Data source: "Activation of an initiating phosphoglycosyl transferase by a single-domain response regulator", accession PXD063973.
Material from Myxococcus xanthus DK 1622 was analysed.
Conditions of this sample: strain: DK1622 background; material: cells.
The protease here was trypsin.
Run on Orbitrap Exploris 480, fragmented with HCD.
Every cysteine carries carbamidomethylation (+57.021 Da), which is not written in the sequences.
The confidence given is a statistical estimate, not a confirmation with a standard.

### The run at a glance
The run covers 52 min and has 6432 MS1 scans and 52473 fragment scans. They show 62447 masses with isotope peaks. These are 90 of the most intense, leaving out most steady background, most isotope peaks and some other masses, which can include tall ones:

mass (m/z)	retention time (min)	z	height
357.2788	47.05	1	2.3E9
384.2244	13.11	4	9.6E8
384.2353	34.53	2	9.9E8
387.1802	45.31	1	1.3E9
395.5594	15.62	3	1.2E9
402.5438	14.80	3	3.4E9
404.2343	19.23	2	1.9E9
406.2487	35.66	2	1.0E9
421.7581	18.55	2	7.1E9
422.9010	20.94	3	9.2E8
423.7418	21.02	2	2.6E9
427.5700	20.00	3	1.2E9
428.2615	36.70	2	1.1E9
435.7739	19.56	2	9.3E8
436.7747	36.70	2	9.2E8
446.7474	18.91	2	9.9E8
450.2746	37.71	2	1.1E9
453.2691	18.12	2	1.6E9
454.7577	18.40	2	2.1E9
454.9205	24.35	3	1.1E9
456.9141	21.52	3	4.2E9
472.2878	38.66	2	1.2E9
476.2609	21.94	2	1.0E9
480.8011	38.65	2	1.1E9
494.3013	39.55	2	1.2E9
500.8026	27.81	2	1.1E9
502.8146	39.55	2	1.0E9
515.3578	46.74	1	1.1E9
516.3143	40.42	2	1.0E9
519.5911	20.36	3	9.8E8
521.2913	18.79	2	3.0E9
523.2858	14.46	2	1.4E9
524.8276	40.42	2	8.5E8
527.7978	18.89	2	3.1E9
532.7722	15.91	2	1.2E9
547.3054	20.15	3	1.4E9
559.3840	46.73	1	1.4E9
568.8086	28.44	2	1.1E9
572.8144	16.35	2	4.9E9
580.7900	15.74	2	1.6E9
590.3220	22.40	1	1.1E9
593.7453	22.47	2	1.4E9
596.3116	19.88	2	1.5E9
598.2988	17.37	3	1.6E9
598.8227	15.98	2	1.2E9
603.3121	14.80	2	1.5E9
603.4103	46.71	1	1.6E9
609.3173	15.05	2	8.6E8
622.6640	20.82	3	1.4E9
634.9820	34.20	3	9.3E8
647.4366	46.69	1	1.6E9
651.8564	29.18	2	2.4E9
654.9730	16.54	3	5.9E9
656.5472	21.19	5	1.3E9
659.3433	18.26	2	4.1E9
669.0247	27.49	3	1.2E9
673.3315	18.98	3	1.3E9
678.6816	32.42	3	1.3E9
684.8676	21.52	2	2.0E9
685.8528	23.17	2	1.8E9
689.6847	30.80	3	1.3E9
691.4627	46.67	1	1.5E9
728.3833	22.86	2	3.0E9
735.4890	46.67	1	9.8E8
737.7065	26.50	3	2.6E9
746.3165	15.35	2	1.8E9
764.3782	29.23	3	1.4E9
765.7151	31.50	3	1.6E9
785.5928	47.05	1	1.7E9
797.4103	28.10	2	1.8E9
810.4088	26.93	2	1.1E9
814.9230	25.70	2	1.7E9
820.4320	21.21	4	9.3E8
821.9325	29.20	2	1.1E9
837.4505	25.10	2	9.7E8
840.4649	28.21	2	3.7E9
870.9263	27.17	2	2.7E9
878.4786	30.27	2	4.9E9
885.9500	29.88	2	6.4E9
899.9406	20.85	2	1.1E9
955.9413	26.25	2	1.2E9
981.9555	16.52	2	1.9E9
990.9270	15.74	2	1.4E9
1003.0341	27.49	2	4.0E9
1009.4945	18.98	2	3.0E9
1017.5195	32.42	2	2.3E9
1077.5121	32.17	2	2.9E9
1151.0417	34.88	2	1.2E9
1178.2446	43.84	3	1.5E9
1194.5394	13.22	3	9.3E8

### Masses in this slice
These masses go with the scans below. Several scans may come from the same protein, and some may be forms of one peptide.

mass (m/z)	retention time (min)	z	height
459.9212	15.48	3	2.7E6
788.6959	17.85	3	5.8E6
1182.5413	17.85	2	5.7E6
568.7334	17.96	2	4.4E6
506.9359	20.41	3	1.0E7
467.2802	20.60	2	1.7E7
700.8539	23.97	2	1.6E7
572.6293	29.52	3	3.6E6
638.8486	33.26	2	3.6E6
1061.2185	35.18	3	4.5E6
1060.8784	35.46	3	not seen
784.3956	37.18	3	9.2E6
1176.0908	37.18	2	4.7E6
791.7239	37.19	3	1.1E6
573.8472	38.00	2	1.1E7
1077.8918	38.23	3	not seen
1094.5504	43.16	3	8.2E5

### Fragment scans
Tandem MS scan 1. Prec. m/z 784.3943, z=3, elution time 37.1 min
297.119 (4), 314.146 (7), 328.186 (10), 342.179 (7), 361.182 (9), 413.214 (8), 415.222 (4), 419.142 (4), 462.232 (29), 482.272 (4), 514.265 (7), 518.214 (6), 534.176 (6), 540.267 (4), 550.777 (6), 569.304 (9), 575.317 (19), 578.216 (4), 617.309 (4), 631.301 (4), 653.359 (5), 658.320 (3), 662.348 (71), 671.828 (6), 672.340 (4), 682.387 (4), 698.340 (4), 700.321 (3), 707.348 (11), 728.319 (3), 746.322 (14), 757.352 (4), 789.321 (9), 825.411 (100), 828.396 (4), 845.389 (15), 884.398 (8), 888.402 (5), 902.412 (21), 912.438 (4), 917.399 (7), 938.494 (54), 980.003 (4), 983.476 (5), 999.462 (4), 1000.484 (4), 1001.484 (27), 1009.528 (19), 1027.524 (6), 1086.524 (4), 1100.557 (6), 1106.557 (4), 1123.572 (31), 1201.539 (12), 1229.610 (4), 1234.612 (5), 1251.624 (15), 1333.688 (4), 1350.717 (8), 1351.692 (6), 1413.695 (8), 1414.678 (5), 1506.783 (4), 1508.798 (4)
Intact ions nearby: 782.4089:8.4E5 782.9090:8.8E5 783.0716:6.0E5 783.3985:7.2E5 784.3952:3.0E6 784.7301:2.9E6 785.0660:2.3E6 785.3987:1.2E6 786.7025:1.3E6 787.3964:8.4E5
Candidate peptides:
1. VIDSSEDVGVVQNALYSITEGR - 99%
Source protein: Lipoprotein (MXAN_4653, Q1D3F4)
Peak labels:
314.146 QNA internal
328.186 b3
342.179 VQN internal
361.182 y3
413.214 y7^2
415.222 b4
419.142 DSSE internal
462.232 y4
575.317 y5
617.309 y11-H2O^2
631.301 b6
662.348 y6
728.319 b7-H2O
746.322 b7
825.411 y7
845.389 b8
884.398 b9-H2O
902.412 b9
938.494 y8
983.476 b10-H2O
1001.484 b10
1009.528 y9
1100.557 b11
1106.557 y10-NH3
1123.572 y10
1234.612 y11-NH3
1251.624 y11
1333.688 y12-NH3
1350.717 y12
1413.695 b14
1506.783 y14

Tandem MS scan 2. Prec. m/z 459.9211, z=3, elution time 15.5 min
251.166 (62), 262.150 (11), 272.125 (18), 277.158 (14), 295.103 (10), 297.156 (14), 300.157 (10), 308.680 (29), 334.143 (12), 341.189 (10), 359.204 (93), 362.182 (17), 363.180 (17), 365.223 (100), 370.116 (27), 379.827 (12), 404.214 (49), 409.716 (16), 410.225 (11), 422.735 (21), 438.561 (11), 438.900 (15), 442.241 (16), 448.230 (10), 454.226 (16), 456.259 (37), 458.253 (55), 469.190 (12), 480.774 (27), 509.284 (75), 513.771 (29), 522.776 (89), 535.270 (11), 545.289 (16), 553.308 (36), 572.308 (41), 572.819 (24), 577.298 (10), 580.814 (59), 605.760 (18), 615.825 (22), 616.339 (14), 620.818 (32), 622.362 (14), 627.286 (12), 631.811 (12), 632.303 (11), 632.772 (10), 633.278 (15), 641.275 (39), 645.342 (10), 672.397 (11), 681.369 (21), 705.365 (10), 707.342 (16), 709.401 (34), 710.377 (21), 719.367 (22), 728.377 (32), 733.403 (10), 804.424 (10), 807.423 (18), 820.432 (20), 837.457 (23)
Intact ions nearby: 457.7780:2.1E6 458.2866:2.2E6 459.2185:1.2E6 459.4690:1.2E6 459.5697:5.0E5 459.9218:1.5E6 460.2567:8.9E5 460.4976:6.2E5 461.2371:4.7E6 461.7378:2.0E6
Candidate peptides:
1. AVEAAVQSLPGHAK - 90%
Source protein: Tetratricopeptide repeat protein (MXAN_4469, Q1D3Y3)
Peak labels:
300.157 b3
410.225 y8-H2O^2
509.284 y5
580.814 b12^2
622.362 y6
645.342 y13-NH3^2
709.401 y7
820.432 y8-NH3
837.457 y8

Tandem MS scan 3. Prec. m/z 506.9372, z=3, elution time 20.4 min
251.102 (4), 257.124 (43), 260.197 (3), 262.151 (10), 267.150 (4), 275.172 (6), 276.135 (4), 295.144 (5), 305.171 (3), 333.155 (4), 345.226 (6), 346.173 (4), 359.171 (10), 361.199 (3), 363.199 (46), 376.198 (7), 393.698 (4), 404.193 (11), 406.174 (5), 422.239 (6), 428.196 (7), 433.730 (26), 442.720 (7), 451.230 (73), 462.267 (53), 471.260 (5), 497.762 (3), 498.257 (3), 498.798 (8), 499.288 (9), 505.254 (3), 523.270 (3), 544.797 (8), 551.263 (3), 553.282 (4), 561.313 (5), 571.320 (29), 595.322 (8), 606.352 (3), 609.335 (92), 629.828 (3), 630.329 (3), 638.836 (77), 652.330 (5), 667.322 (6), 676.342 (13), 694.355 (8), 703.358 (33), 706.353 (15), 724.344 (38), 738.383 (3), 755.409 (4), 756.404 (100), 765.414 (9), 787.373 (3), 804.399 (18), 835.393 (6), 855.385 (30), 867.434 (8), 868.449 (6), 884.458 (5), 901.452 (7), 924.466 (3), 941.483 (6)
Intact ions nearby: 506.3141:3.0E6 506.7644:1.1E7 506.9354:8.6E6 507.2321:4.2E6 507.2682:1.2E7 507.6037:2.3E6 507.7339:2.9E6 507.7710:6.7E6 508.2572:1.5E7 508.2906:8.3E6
Candidate peptides:
1. LESTFVRDPELGR - 99%
Source protein: DNA/RNA non-specific endonuclease (MXAN_5693, Q1D0J2)
Peak labels:
345.226 y3
471.260 y8^2
523.270 b9^2
544.797 y9^2
571.320 y5
595.322 y10^2
629.828 y11-H2O^2
630.329 y11-NH3^2
638.836 y11^2
694.355 y12-H2O^2
703.358 y12^2
Likely interfering peptide: AGQFFVTSR (2+), giving b3 257.124, y2 262.151, y3 363.199, b4 404.193, y4 462.267, b5 551.263, y5 609.335, y6 756.404, y7 884.458, y8 941.483

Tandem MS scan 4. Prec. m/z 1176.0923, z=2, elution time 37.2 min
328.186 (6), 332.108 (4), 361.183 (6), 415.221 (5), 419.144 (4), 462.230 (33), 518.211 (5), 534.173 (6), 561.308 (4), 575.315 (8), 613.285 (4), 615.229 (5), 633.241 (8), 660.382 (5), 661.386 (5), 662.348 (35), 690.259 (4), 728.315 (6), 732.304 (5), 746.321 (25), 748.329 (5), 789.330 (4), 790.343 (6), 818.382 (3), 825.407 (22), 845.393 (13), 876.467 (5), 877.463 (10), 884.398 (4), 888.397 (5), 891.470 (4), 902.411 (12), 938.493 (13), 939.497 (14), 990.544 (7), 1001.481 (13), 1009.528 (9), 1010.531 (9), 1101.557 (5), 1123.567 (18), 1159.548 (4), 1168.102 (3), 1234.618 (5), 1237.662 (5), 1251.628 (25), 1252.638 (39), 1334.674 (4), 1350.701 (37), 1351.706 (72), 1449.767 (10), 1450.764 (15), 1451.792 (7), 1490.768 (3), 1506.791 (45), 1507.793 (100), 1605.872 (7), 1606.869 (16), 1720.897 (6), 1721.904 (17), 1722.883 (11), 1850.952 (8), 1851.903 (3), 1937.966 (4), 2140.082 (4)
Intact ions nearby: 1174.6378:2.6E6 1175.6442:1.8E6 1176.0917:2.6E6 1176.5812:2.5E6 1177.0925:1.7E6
Same neutral mass as scan 1, at another charge and at about the same time. Shared peaks include scan 1's y6, y7, y8, y9, y10, y11, y12 and y14.
Candidate peptides:
1. VIDSSEDVGVVQNALYSITEGR - 99%
Source protein: Lipoprotein (MXAN_4653, Q1D3F4)
Peak labels:
328.186 b3
332.108 SED internal
361.183 y3
415.221 b4
419.144 DSSE internal
462.230 y4
575.315 y5
613.285 b6-H2O
662.348 y6
728.315 b7-H2O
746.321 b7
825.407 y7
845.393 b8
884.398 b9-H2O
902.411 b9
938.493 y8
939.497 y8 iso1
1001.481 b10
1009.528 y9
1010.531 y9 iso1
1123.567 y10
1234.618 y11-NH3
1251.628 y11
1350.701 y12
1449.767 y13
1450.764 y13 iso1
1506.791 y14
1605.872 y15
1720.897 y16

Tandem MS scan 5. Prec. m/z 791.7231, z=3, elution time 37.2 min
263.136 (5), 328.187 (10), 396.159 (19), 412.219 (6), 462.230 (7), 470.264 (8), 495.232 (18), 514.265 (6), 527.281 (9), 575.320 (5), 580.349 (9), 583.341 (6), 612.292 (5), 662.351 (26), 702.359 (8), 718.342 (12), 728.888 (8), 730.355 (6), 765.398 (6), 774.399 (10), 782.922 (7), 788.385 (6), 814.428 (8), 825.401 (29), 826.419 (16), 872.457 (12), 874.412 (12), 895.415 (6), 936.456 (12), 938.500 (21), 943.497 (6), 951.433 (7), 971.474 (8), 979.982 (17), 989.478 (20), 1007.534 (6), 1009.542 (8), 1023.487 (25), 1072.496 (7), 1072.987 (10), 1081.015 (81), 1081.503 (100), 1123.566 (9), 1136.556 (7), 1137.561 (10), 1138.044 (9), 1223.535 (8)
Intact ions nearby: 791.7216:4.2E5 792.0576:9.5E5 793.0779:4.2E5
Against scan 4, this peptide measures about 21.98 Da heavier. The peaks in common include that scan's b3, y4, y5, y6, y7, y8, y9 and y10.
Candidate peptides:
1. VIDSSEDVGVVQNALYSITEGR + a sodium ion in place of a proton (+21.982 Da) (site open) - 90%
Source protein: Lipoprotein (MXAN_4653, Q1D3F4)
Peak labels:
328.187 b3
462.230 y4
575.320 y5
662.351 y6
825.401 y7
936.456 y17^2
938.500 y8
971.474 y18-NH3^2
979.982 y18^2
1009.542 y9
1023.487 y19^2
1072.496 y20-NH3^2
1081.015 y20^2
1123.566 y10
1137.561 y21^2

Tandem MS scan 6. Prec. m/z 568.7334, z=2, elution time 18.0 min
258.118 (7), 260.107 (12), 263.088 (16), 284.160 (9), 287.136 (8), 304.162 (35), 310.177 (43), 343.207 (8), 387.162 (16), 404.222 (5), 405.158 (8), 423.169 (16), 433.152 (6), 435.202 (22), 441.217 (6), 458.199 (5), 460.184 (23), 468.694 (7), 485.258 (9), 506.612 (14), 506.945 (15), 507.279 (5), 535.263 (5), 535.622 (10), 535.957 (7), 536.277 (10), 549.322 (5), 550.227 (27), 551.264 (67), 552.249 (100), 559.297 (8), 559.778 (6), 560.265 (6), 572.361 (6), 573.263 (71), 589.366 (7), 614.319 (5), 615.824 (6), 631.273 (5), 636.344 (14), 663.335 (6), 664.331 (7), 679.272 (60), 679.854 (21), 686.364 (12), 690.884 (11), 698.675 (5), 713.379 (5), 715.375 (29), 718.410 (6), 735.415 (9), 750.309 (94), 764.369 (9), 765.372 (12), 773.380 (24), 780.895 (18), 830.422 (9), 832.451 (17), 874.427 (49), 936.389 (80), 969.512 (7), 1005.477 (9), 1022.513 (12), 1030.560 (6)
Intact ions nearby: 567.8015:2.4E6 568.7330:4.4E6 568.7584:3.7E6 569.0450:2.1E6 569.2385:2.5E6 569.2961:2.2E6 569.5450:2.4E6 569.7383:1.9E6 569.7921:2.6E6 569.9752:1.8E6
Candidate peptides:
1. AEWAEDMER - 90%
Source protein: Corrinoid adenosyltransferase (MXAN_5941, Q1CZU5)
Peak labels:
287.136 y2-NH3
304.162 y2
387.162 b3
435.202 y3
458.199 b4
460.184 y7-NH3^2
468.694 y7^2
550.227 y4
679.272 y5
750.309 y6
936.389 y7

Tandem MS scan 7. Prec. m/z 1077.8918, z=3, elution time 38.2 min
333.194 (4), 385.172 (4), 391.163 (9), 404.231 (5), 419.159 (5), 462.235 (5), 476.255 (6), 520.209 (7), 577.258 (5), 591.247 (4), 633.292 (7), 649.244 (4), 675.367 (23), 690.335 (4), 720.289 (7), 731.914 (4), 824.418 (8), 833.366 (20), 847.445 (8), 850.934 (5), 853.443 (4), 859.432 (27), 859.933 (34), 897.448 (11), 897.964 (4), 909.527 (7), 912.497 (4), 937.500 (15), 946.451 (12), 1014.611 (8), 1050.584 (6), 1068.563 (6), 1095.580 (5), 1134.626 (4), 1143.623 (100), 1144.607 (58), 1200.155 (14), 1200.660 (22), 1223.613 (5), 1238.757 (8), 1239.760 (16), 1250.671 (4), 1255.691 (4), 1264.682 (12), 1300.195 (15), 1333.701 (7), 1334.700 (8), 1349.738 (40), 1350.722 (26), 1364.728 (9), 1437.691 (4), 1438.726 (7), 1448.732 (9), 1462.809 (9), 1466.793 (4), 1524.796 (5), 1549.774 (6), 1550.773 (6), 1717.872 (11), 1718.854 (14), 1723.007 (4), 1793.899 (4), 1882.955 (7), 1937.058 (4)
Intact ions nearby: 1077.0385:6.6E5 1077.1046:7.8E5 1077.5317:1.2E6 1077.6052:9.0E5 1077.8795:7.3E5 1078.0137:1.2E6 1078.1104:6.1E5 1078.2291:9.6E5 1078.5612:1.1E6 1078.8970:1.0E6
Candidate peptides:
1. AIDGFEAELPPMTHFILPGGTQAASALHLAR - 90%
Source protein: Corrinoid adenosyltransferase (MXAN_5941, Q1CZU5)
Peak labels:
633.292 b6
675.367 y14^2
731.914 y15^2
833.366 b8
909.527 y9
946.451 b9
1134.626 y22-H2O^2
1143.623 y22^2
1200.155 y23^2
1200.660 y23^2 iso1
1255.691 y24-H2O^2
1264.682 y24^2
1300.195 y25^2
1349.738 y14
1364.728 y26^2
1462.809 y15
1882.955 b17

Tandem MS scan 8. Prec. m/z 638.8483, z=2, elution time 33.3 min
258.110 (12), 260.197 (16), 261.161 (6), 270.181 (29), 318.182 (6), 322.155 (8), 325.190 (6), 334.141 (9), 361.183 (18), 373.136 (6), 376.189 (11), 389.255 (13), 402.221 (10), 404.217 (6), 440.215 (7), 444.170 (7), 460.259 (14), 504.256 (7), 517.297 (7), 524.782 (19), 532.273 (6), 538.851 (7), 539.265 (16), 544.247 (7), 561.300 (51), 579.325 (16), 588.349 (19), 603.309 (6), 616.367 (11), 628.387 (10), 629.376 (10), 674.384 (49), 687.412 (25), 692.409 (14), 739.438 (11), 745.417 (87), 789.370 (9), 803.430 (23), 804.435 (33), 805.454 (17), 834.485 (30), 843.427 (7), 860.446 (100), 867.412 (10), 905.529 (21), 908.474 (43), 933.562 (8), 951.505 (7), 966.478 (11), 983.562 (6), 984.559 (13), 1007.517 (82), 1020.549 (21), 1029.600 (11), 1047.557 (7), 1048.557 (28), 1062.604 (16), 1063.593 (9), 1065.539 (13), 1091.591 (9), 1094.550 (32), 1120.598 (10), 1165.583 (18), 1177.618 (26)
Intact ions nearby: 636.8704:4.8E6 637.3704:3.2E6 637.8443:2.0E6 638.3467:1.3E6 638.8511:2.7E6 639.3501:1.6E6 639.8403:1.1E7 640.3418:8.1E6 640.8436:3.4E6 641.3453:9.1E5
Candidate peptides:
1. VGLFDALTVEGR - 99%
Source protein: O-methyltransferase (MXAN_1602, Q1DBW9)
Peak labels:
261.161 LF internal
270.181 b3
318.182 GLF internal
334.141 FDA internal
361.183 y3
376.189 LFD internal
504.256 y9^2
532.273 b5
561.300 y5
603.309 b6
674.384 y6
745.417 y7
843.427 y8-NH3
860.446 y8
1007.517 y9
1120.598 y10
1177.618 y11
Likely interfering peptide: IAWYEVLAGEK (2+), giving y4 404.217, y5 517.297, y6 616.367, y8 908.474, y9 1094.550, y10 1165.583

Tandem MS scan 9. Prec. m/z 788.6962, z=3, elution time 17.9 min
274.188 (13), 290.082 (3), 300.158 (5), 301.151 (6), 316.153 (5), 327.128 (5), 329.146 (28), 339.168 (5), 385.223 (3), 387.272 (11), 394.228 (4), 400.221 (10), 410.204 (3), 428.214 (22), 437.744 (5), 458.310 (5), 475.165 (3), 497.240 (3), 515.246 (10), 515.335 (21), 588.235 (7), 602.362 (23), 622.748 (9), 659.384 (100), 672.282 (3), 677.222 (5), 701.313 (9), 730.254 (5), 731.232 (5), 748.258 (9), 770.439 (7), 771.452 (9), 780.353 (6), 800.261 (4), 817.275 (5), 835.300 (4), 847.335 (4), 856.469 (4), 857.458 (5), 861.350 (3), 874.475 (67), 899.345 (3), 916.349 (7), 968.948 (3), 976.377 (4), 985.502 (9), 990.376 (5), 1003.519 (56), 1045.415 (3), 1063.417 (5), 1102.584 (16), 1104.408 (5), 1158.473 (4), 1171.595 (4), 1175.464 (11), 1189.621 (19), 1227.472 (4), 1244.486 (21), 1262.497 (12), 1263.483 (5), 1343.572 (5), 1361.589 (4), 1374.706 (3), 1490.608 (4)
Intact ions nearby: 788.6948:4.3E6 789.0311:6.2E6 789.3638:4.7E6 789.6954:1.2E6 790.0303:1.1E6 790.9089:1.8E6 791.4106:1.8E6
Candidate peptides:
1. GAAEVSGECENASVESQGSGALVR - 99%
Source protein: Lipoprotein (MXAN_4653, Q1D3F4)
Peak labels:
274.188 y2
290.082 EC internal
300.158 AEV internal
301.151 a4
316.153 EVS internal
329.146 b4
385.223 y8-H2O^2
387.272 y3
394.228 y8^2
400.221 a5
410.204 b5-H2O
428.214 b5
437.744 y9^2
458.310 y4
475.165 CENA internal
497.240 b6-H2O
515.246 b6
515.335 y5
602.362 y6
659.384 y7
701.313 b8
856.469 y9-H2O
861.350 b9
874.475 y9
985.502 y10-H2O
990.376 b10
1003.519 y10
1102.584 y11
1175.464 b12
1189.621 y12
1244.486 b13-H2O
1262.497 b13
1374.706 y14
1490.608 b15

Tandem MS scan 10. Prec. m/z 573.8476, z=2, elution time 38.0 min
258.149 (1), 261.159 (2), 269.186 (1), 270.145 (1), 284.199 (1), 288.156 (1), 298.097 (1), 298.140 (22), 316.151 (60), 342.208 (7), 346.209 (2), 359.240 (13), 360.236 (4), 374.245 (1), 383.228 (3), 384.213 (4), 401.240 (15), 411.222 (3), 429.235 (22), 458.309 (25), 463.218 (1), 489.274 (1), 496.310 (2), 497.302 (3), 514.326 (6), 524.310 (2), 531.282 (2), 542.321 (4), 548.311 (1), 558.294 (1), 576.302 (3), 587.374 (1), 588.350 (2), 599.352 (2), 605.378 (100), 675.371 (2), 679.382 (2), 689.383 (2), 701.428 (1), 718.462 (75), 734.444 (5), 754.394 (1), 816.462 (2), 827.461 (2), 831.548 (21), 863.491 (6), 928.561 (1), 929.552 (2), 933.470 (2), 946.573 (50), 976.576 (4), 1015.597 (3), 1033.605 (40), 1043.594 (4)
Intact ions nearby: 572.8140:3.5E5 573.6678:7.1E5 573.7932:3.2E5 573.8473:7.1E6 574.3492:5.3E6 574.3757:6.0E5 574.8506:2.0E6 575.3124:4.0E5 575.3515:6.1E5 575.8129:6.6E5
Candidate peptides:
1. LSDLLFVLAR - 99%
Source protein: Corrinoid adenosyltransferase (MXAN_5941, Q1CZU5)
Peak labels:
261.159 LF internal
288.156 a3
298.140 b3-H2O
316.151 b3
359.240 y3
374.245 LLF internal
401.240 a4
411.222 b4-H2O
429.235 b4
458.309 y4
489.274 DLLF internal
514.326 a5
524.310 b5-H2O
542.321 b5
588.350 y5-NH3
605.378 y5
689.383 b6
718.462 y6
831.548 y7
928.561 y8-H2O
929.552 y8-NH3
946.573 y8
1015.597 y9-H2O
1033.605 y9
Likely interfering peptide: GIIEFVEVLK (2+), giving b3 284.199, y5 587.374, y6 734.444, y7 863.491, y8 976.576

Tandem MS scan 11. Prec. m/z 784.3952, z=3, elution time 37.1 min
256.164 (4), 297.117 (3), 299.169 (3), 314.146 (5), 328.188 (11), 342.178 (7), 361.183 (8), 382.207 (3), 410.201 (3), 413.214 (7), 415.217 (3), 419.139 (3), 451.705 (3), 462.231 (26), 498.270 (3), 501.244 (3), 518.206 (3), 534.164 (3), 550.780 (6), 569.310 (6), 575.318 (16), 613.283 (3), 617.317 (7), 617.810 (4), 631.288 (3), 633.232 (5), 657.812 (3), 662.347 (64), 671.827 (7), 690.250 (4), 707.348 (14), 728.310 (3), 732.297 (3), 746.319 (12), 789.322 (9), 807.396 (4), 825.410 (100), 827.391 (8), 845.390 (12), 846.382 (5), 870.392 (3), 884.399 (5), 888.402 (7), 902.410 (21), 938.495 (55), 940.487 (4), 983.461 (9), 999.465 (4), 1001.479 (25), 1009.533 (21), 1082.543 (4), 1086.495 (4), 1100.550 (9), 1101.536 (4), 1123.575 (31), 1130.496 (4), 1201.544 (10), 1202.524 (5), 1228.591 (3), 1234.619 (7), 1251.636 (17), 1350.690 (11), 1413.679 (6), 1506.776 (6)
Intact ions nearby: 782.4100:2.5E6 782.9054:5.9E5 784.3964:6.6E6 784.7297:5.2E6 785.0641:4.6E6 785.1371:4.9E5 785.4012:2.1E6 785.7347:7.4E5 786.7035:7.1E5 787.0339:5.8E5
Same precursor as scan 1 and at about the same time. Shared peaks include that scan's y7, y7^2, y8, y9, y10, y11, y12 and y14.
Candidate peptides:
1. VIDSSEDVGVVQNALYSITEGR - 99%
Source protein: Lipoprotein (MXAN_4653, Q1D3F4)
Peak labels:
256.164 VGV internal
299.169 NAL internal
314.146 QNA internal
328.188 b3
342.178 VQN internal
361.183 y3
413.214 y7^2
415.217 b4
419.139 DSSE internal
462.231 y4
575.318 y5
613.283 b6-H2O
617.317 y11-H2O^2
617.810 y11-NH3^2
631.288 b6
662.347 y6
728.310 b7-H2O
746.319 b7
807.396 y7-H2O
825.410 y7
845.390 b8
884.399 b9-H2O
902.410 b9
938.495 y8
983.461 b10-H2O
1001.479 b10
1009.533 y9
1082.543 b11-H2O
1100.550 b11
1123.575 y10
1228.591 b12
1234.619 y11-NH3
1251.636 y11
1350.690 y12
1413.679 b14
1506.776 y14

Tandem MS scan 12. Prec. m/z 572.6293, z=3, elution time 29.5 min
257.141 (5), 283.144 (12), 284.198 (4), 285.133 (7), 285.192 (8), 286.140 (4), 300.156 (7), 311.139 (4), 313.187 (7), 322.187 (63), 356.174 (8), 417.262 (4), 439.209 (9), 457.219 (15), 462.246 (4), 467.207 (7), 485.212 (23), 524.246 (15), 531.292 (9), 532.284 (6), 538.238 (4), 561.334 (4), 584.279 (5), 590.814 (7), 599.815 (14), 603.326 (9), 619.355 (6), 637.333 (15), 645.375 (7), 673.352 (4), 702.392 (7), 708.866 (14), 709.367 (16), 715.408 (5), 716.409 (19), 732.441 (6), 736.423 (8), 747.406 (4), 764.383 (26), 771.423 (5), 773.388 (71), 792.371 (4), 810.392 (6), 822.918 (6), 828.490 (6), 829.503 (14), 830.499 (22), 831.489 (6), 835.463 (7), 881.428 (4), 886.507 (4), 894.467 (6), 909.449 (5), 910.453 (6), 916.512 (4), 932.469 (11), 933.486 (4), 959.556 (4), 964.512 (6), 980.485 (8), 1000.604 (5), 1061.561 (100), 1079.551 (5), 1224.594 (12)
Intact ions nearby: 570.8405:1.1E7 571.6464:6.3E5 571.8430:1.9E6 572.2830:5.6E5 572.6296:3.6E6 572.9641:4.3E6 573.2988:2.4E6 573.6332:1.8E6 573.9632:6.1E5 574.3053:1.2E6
Candidate peptides:
1. AVEAFHPEVVISDFR - 99%
Source protein: histidine kinase (hsfB, Q1D1F8)
Peak labels:
257.141 FH-CO internal
285.133 FH internal
300.156 b3
322.187 y2
356.174 AFH internal
485.212 EAFH internal
524.246 y4
531.292 y9^2
590.814 y10-H2O^2
599.815 y10^2
637.333 y5
673.352 y11^2
708.866 y12^2
709.367 y12^2 iso1
764.383 y13-H2O^2
773.388 y13^2
822.918 y14^2
835.463 y7
964.512 y8
980.485 b9
1061.561 y9
1079.551 b10

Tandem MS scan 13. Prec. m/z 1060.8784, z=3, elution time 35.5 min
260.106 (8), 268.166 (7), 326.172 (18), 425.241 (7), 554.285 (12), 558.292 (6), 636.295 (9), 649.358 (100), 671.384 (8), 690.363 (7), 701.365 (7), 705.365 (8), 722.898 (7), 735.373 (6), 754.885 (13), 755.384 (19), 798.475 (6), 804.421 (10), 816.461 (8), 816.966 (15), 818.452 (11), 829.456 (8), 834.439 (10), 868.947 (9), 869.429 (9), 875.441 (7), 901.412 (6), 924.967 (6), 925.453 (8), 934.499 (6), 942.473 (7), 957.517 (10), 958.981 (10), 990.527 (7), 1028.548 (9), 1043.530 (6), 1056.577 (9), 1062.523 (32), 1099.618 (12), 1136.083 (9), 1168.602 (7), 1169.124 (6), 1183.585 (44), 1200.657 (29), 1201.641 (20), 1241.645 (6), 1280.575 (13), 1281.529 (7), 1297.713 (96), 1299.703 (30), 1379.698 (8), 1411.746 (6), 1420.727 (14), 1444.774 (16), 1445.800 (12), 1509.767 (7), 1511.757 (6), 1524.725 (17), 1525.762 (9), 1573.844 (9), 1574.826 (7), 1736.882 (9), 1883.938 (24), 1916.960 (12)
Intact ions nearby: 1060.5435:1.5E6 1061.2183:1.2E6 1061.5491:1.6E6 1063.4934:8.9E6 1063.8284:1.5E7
Candidate peptides:
1. VCVPLRNDTGAPVEVEFPPGLVVVSTSEGR - 90%
Source protein: Lipoprotein (MXAN_4653, Q1D3F4)
Peak labels:
260.106 b2
268.166 APV internal
326.172 PVE internal
425.241 PVEV internal
554.285 PVEVE internal
636.295 y6
649.358 y13^2
690.363 b13^2
722.898 y14^2
735.373 y7
754.885 b14^2
755.384 b14^2 iso1
804.421 b15^2
834.439 y8
868.947 b16^2
942.473 b17^2
990.527 y19-H2O^2
1183.585 b11
1200.657 y12
1297.713 y13
1379.698 b13
1411.746 y27^2
1444.774 y14
1573.844 y15
1736.882 b16
1883.938 b17

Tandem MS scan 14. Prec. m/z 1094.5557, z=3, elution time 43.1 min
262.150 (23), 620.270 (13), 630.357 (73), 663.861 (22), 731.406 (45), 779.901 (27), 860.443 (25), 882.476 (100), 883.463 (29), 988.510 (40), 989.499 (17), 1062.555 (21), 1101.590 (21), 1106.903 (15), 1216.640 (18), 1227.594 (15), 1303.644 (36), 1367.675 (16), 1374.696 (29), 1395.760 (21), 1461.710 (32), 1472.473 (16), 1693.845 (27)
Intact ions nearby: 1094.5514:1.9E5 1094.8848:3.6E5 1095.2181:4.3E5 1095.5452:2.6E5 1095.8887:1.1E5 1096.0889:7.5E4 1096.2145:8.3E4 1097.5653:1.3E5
Candidate peptides:
1. LALDQGANVPTFVSYMLSASDIQETPATVSR - 90%
Source protein: DNA/RNA non-specific endonuclease (MXAN_5693, Q1D0J2)
Peak labels:
262.150 y2
630.357 y6
731.406 y7
860.443 y8
882.476 b9
988.510 y9
1062.555 b11-H2O
1101.590 y10
1216.640 y11
1303.644 y12
1374.696 y13
1461.710 y14

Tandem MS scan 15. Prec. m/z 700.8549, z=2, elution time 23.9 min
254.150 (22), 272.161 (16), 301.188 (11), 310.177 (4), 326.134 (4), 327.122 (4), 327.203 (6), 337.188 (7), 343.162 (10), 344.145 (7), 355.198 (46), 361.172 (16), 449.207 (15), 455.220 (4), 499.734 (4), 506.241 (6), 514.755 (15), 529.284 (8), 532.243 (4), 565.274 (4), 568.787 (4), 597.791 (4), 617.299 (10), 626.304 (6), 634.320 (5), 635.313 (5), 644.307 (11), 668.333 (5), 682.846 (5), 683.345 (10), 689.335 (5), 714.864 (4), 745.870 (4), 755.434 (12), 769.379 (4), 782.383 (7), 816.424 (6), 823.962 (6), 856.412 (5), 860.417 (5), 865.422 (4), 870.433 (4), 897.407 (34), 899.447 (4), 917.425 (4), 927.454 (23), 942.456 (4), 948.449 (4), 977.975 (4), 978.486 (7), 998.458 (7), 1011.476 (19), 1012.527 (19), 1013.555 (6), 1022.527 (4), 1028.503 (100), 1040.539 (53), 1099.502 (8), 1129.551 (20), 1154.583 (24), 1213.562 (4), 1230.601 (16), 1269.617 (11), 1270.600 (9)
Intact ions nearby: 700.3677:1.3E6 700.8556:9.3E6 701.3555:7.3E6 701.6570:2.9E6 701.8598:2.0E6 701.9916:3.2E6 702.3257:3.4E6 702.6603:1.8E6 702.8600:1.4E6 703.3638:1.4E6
Candidate peptides:
1. GLTTPDRDAINDL - 99%
Source protein: Lipoprotein (MXAN_4653, Q1D3F4)
Peak labels:
254.150 b3-H2O
272.161 b3
343.162 y3-H2O
344.145 y3-NH3
355.198 b4-H2O
361.172 y3
506.241 y9-NH3^2
514.755 y9^2
565.274 y10^2
568.787 b11-H2O^2
626.304 b12-H2O^2
635.313 b12^2
668.333 PDRDAI internal
816.424 y7
856.412 b8
927.454 b9
1011.476 y9-NH3
1022.527 b10-H2O
1028.503 y9
1040.539 b10
1129.551 y10
1154.583 b11
1213.562 y11-NH3
1230.601 y11
1269.617 b12

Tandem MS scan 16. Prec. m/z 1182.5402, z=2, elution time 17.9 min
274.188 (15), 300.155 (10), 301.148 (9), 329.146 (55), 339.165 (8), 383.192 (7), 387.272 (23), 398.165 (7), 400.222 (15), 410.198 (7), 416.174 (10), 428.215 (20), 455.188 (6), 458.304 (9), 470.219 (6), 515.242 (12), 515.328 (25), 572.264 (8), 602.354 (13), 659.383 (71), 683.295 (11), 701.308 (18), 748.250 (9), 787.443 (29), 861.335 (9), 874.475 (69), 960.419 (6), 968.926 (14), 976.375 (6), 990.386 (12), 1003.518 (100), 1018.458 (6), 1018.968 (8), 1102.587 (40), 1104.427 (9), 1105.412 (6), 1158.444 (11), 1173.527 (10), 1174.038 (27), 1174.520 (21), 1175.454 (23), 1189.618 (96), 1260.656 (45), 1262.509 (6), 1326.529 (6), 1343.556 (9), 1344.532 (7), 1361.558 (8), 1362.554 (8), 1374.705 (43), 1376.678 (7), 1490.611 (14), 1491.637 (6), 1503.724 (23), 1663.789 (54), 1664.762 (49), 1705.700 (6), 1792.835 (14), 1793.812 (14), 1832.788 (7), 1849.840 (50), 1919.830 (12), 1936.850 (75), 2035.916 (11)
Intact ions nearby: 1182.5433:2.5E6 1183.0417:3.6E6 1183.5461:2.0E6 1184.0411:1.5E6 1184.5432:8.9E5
Same neutral mass as scan 9, at another charge and at about the same time. Shared peaks include that scan's y5, y6, y7, y9, y10, y11, y12 and y14.
Candidate peptides:
1. GAAEVSGECENASVESQGSGALVR - 99%
Source protein: Lipoprotein (MXAN_4653, Q1D3F4)
Peak labels:
274.188 y2
300.155 AEV internal
301.148 a4
329.146 b4
387.272 y3
400.222 a5
410.198 b5-H2O
428.215 b5
458.304 y4
515.242 b6
515.328 y5
572.264 b7
602.354 y6
659.383 y7
683.295 b8-H2O
701.308 b8
787.443 y8
861.335 b9
874.475 y9
960.419 y19-NH3^2
968.926 y19^2
990.386 b10
1003.518 y10
1018.458 y20^2
1018.968 y20^2 iso1
1102.587 y11
1104.427 b11
1158.444 b12-NH3
1173.527 p-H2O^2
1174.038 p-NH3^2
1175.454 b12
1189.618 y12
1260.656 y13
1262.509 b13
1343.556 b14-H2O
1344.532 b14-NH3
1361.558 b14
1362.554 b14 iso1
1374.705 y14
1490.611 b15
1503.724 y15
1663.789 y16
1705.700 b17
1792.835 y17
1832.788 y18-NH3
1849.840 y18
1919.830 y19-NH3
1936.850 y19
2035.916 y20

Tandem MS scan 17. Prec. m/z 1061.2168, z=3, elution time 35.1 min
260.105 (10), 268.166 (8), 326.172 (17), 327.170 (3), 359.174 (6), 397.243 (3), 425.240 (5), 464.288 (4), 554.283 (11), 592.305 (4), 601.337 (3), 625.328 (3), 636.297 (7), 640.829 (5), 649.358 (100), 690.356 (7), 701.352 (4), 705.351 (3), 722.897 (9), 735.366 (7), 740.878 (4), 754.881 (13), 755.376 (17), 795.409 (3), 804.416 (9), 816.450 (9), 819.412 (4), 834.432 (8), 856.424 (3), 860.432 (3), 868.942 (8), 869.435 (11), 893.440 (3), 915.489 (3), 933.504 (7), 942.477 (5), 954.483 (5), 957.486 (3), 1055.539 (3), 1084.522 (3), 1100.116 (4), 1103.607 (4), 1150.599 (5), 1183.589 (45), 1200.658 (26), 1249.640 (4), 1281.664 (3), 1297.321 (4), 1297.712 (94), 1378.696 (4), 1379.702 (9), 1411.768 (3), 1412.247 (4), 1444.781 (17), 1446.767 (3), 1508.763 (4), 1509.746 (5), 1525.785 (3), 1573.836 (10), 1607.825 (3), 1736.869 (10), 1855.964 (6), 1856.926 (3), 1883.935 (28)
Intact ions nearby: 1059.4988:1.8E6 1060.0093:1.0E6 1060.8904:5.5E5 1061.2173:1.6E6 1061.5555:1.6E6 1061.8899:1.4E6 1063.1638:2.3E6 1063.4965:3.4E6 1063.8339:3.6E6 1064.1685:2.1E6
Candidate peptides:
1. VCVPLRNDTGAPVEVEFPPGLVVVSTSEGR picked at isotope +1 - 99%
Source protein: Lipoprotein (MXAN_4653, Q1D3F4)
Peak labels:
260.105 b2
268.166 APV internal
326.172 PVE internal
359.174 b3
425.240 PVEV internal
464.288 PPGLV internal
554.283 PVEVE internal
592.305 b11^2
636.297 y6
640.829 b12^2
649.358 y13^2
690.356 b13^2
701.352 PVEVEF internal
722.897 y14^2
735.366 y7
754.881 b14^2
795.409 b15-H2O^2
804.416 b15^2
834.432 y8
860.432 b16-NH3^2
868.942 b16^2
915.489 y9-H2O
933.504 y9
942.477 b17^2
954.483 b8
1055.539 b9
1103.607 y11
1183.589 b11
1200.658 y12
1297.712 y13
1379.702 b13
1444.781 y14
1508.763 b14
1573.836 y15
1607.825 b15
1736.869 b16
1883.935 b17

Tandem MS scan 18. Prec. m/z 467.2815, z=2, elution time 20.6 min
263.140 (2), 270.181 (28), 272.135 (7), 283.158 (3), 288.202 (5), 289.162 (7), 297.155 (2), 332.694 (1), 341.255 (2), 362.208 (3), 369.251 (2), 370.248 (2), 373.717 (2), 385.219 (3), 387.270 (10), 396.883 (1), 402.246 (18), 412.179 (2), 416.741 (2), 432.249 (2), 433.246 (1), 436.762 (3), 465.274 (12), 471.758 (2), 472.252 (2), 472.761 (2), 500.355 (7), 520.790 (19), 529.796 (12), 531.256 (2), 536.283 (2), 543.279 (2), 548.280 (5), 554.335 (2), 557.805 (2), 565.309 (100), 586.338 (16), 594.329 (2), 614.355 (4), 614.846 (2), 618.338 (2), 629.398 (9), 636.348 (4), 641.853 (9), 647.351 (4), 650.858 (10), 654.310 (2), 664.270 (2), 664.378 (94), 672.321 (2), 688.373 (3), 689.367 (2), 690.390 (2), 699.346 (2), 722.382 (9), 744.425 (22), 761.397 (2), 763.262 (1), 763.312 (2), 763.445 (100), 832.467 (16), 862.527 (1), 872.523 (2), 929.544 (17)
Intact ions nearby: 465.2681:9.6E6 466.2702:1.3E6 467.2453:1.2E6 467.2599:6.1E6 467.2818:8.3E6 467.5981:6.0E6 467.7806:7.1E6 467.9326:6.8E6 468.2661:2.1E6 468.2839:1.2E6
Candidate peptides:
1. AVVVYLNR - 99%
Source protein: Corrinoid adenosyltransferase (MXAN_5941, Q1CZU5)
Peak labels:
263.140 VY internal
270.181 b3
272.135 y2-NH3
283.158 y4^2
289.162 y2
332.694 y5^2
341.255 a4
362.208 VVY internal
369.251 b4
373.717 y6-NH3^2
385.219 y3-NH3
402.246 y3
548.280 y4-NH3
565.309 y4
647.351 y5-NH3
664.378 y5
763.445 y6

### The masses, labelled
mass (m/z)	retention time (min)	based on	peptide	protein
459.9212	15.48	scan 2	AVEAAVQSLPGHAK	Tetratricopeptide repeat protein (Q1D3Y3)
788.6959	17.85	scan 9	GAAEVSGECENASVESQGSGALVR	Lipoprotein (Q1D3F4)
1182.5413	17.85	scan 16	GAAEVSGECENASVESQGSGALVR	Lipoprotein (Q1D3F4)
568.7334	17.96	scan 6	AEWAEDMER	Corrinoid adenosyltransferase (Q1CZU5)
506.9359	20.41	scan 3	LESTFVRDPELGR	DNA/RNA non-specific endonuclease (Q1D0J2)
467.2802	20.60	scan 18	AVVVYLNR	Corrinoid adenosyltransferase (Q1CZU5)
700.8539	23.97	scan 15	GLTTPDRDAINDL	Lipoprotein (Q1D3F4)
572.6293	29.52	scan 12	AVEAFHPEVVISDFR	hsfB
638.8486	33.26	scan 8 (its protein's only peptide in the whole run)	VGLFDALTVEGR	O-methyltransferase (Q1DBW9) (rests on one peptide)
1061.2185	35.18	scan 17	VCVPLRNDTGAPVEVEFPPGLVVVSTSEGR picked at isotope +1	Lipoprotein (Q1D3F4)
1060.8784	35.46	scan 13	VCVPLRNDTGAPVEVEFPPGLVVVSTSEGR	Lipoprotein (Q1D3F4)
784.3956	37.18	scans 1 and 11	VIDSSEDVGVVQNALYSITEGR	Lipoprotein (Q1D3F4)
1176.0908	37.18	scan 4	VIDSSEDVGVVQNALYSITEGR	Lipoprotein (Q1D3F4)
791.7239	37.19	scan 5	VIDSSEDVGVVQNALYSITEGR with a sodium ion in place of a proton (+21.982 Da) (unlocalised)	Lipoprotein (Q1D3F4)
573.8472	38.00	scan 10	LSDLLFVLAR	Corrinoid adenosyltransferase (Q1CZU5)
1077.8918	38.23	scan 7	AIDGFEAELPPMTHFILPGGTQAASALHLAR	Corrinoid adenosyltransferase (Q1CZU5)
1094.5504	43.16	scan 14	LALDQGANVPTFVSYMLSASDIQETPATVSR	DNA/RNA non-specific endonuclease (Q1D0J2)

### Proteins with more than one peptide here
- Scans 1, 4, 5, 9, 11, 13, 15, 16 and 17: 4 peptides of Lipoprotein (MXAN_4653, Q1D3F4). These scans cover residues 73-126 and 209-243 of its 243 residues.
- Scans 3 and 14: 2 peptides of DNA/RNA non-specific endonuclease (MXAN_5693, Q1D0J2). These scans cover residues 239-282 of its 483 residues.
- Scans 6, 7, 10 and 18: 4 peptides of Corrinoid adenosyltransferase (MXAN_5941, Q1CZU5). These scans cover residues 88-127 and 149-166 of its 186 residues.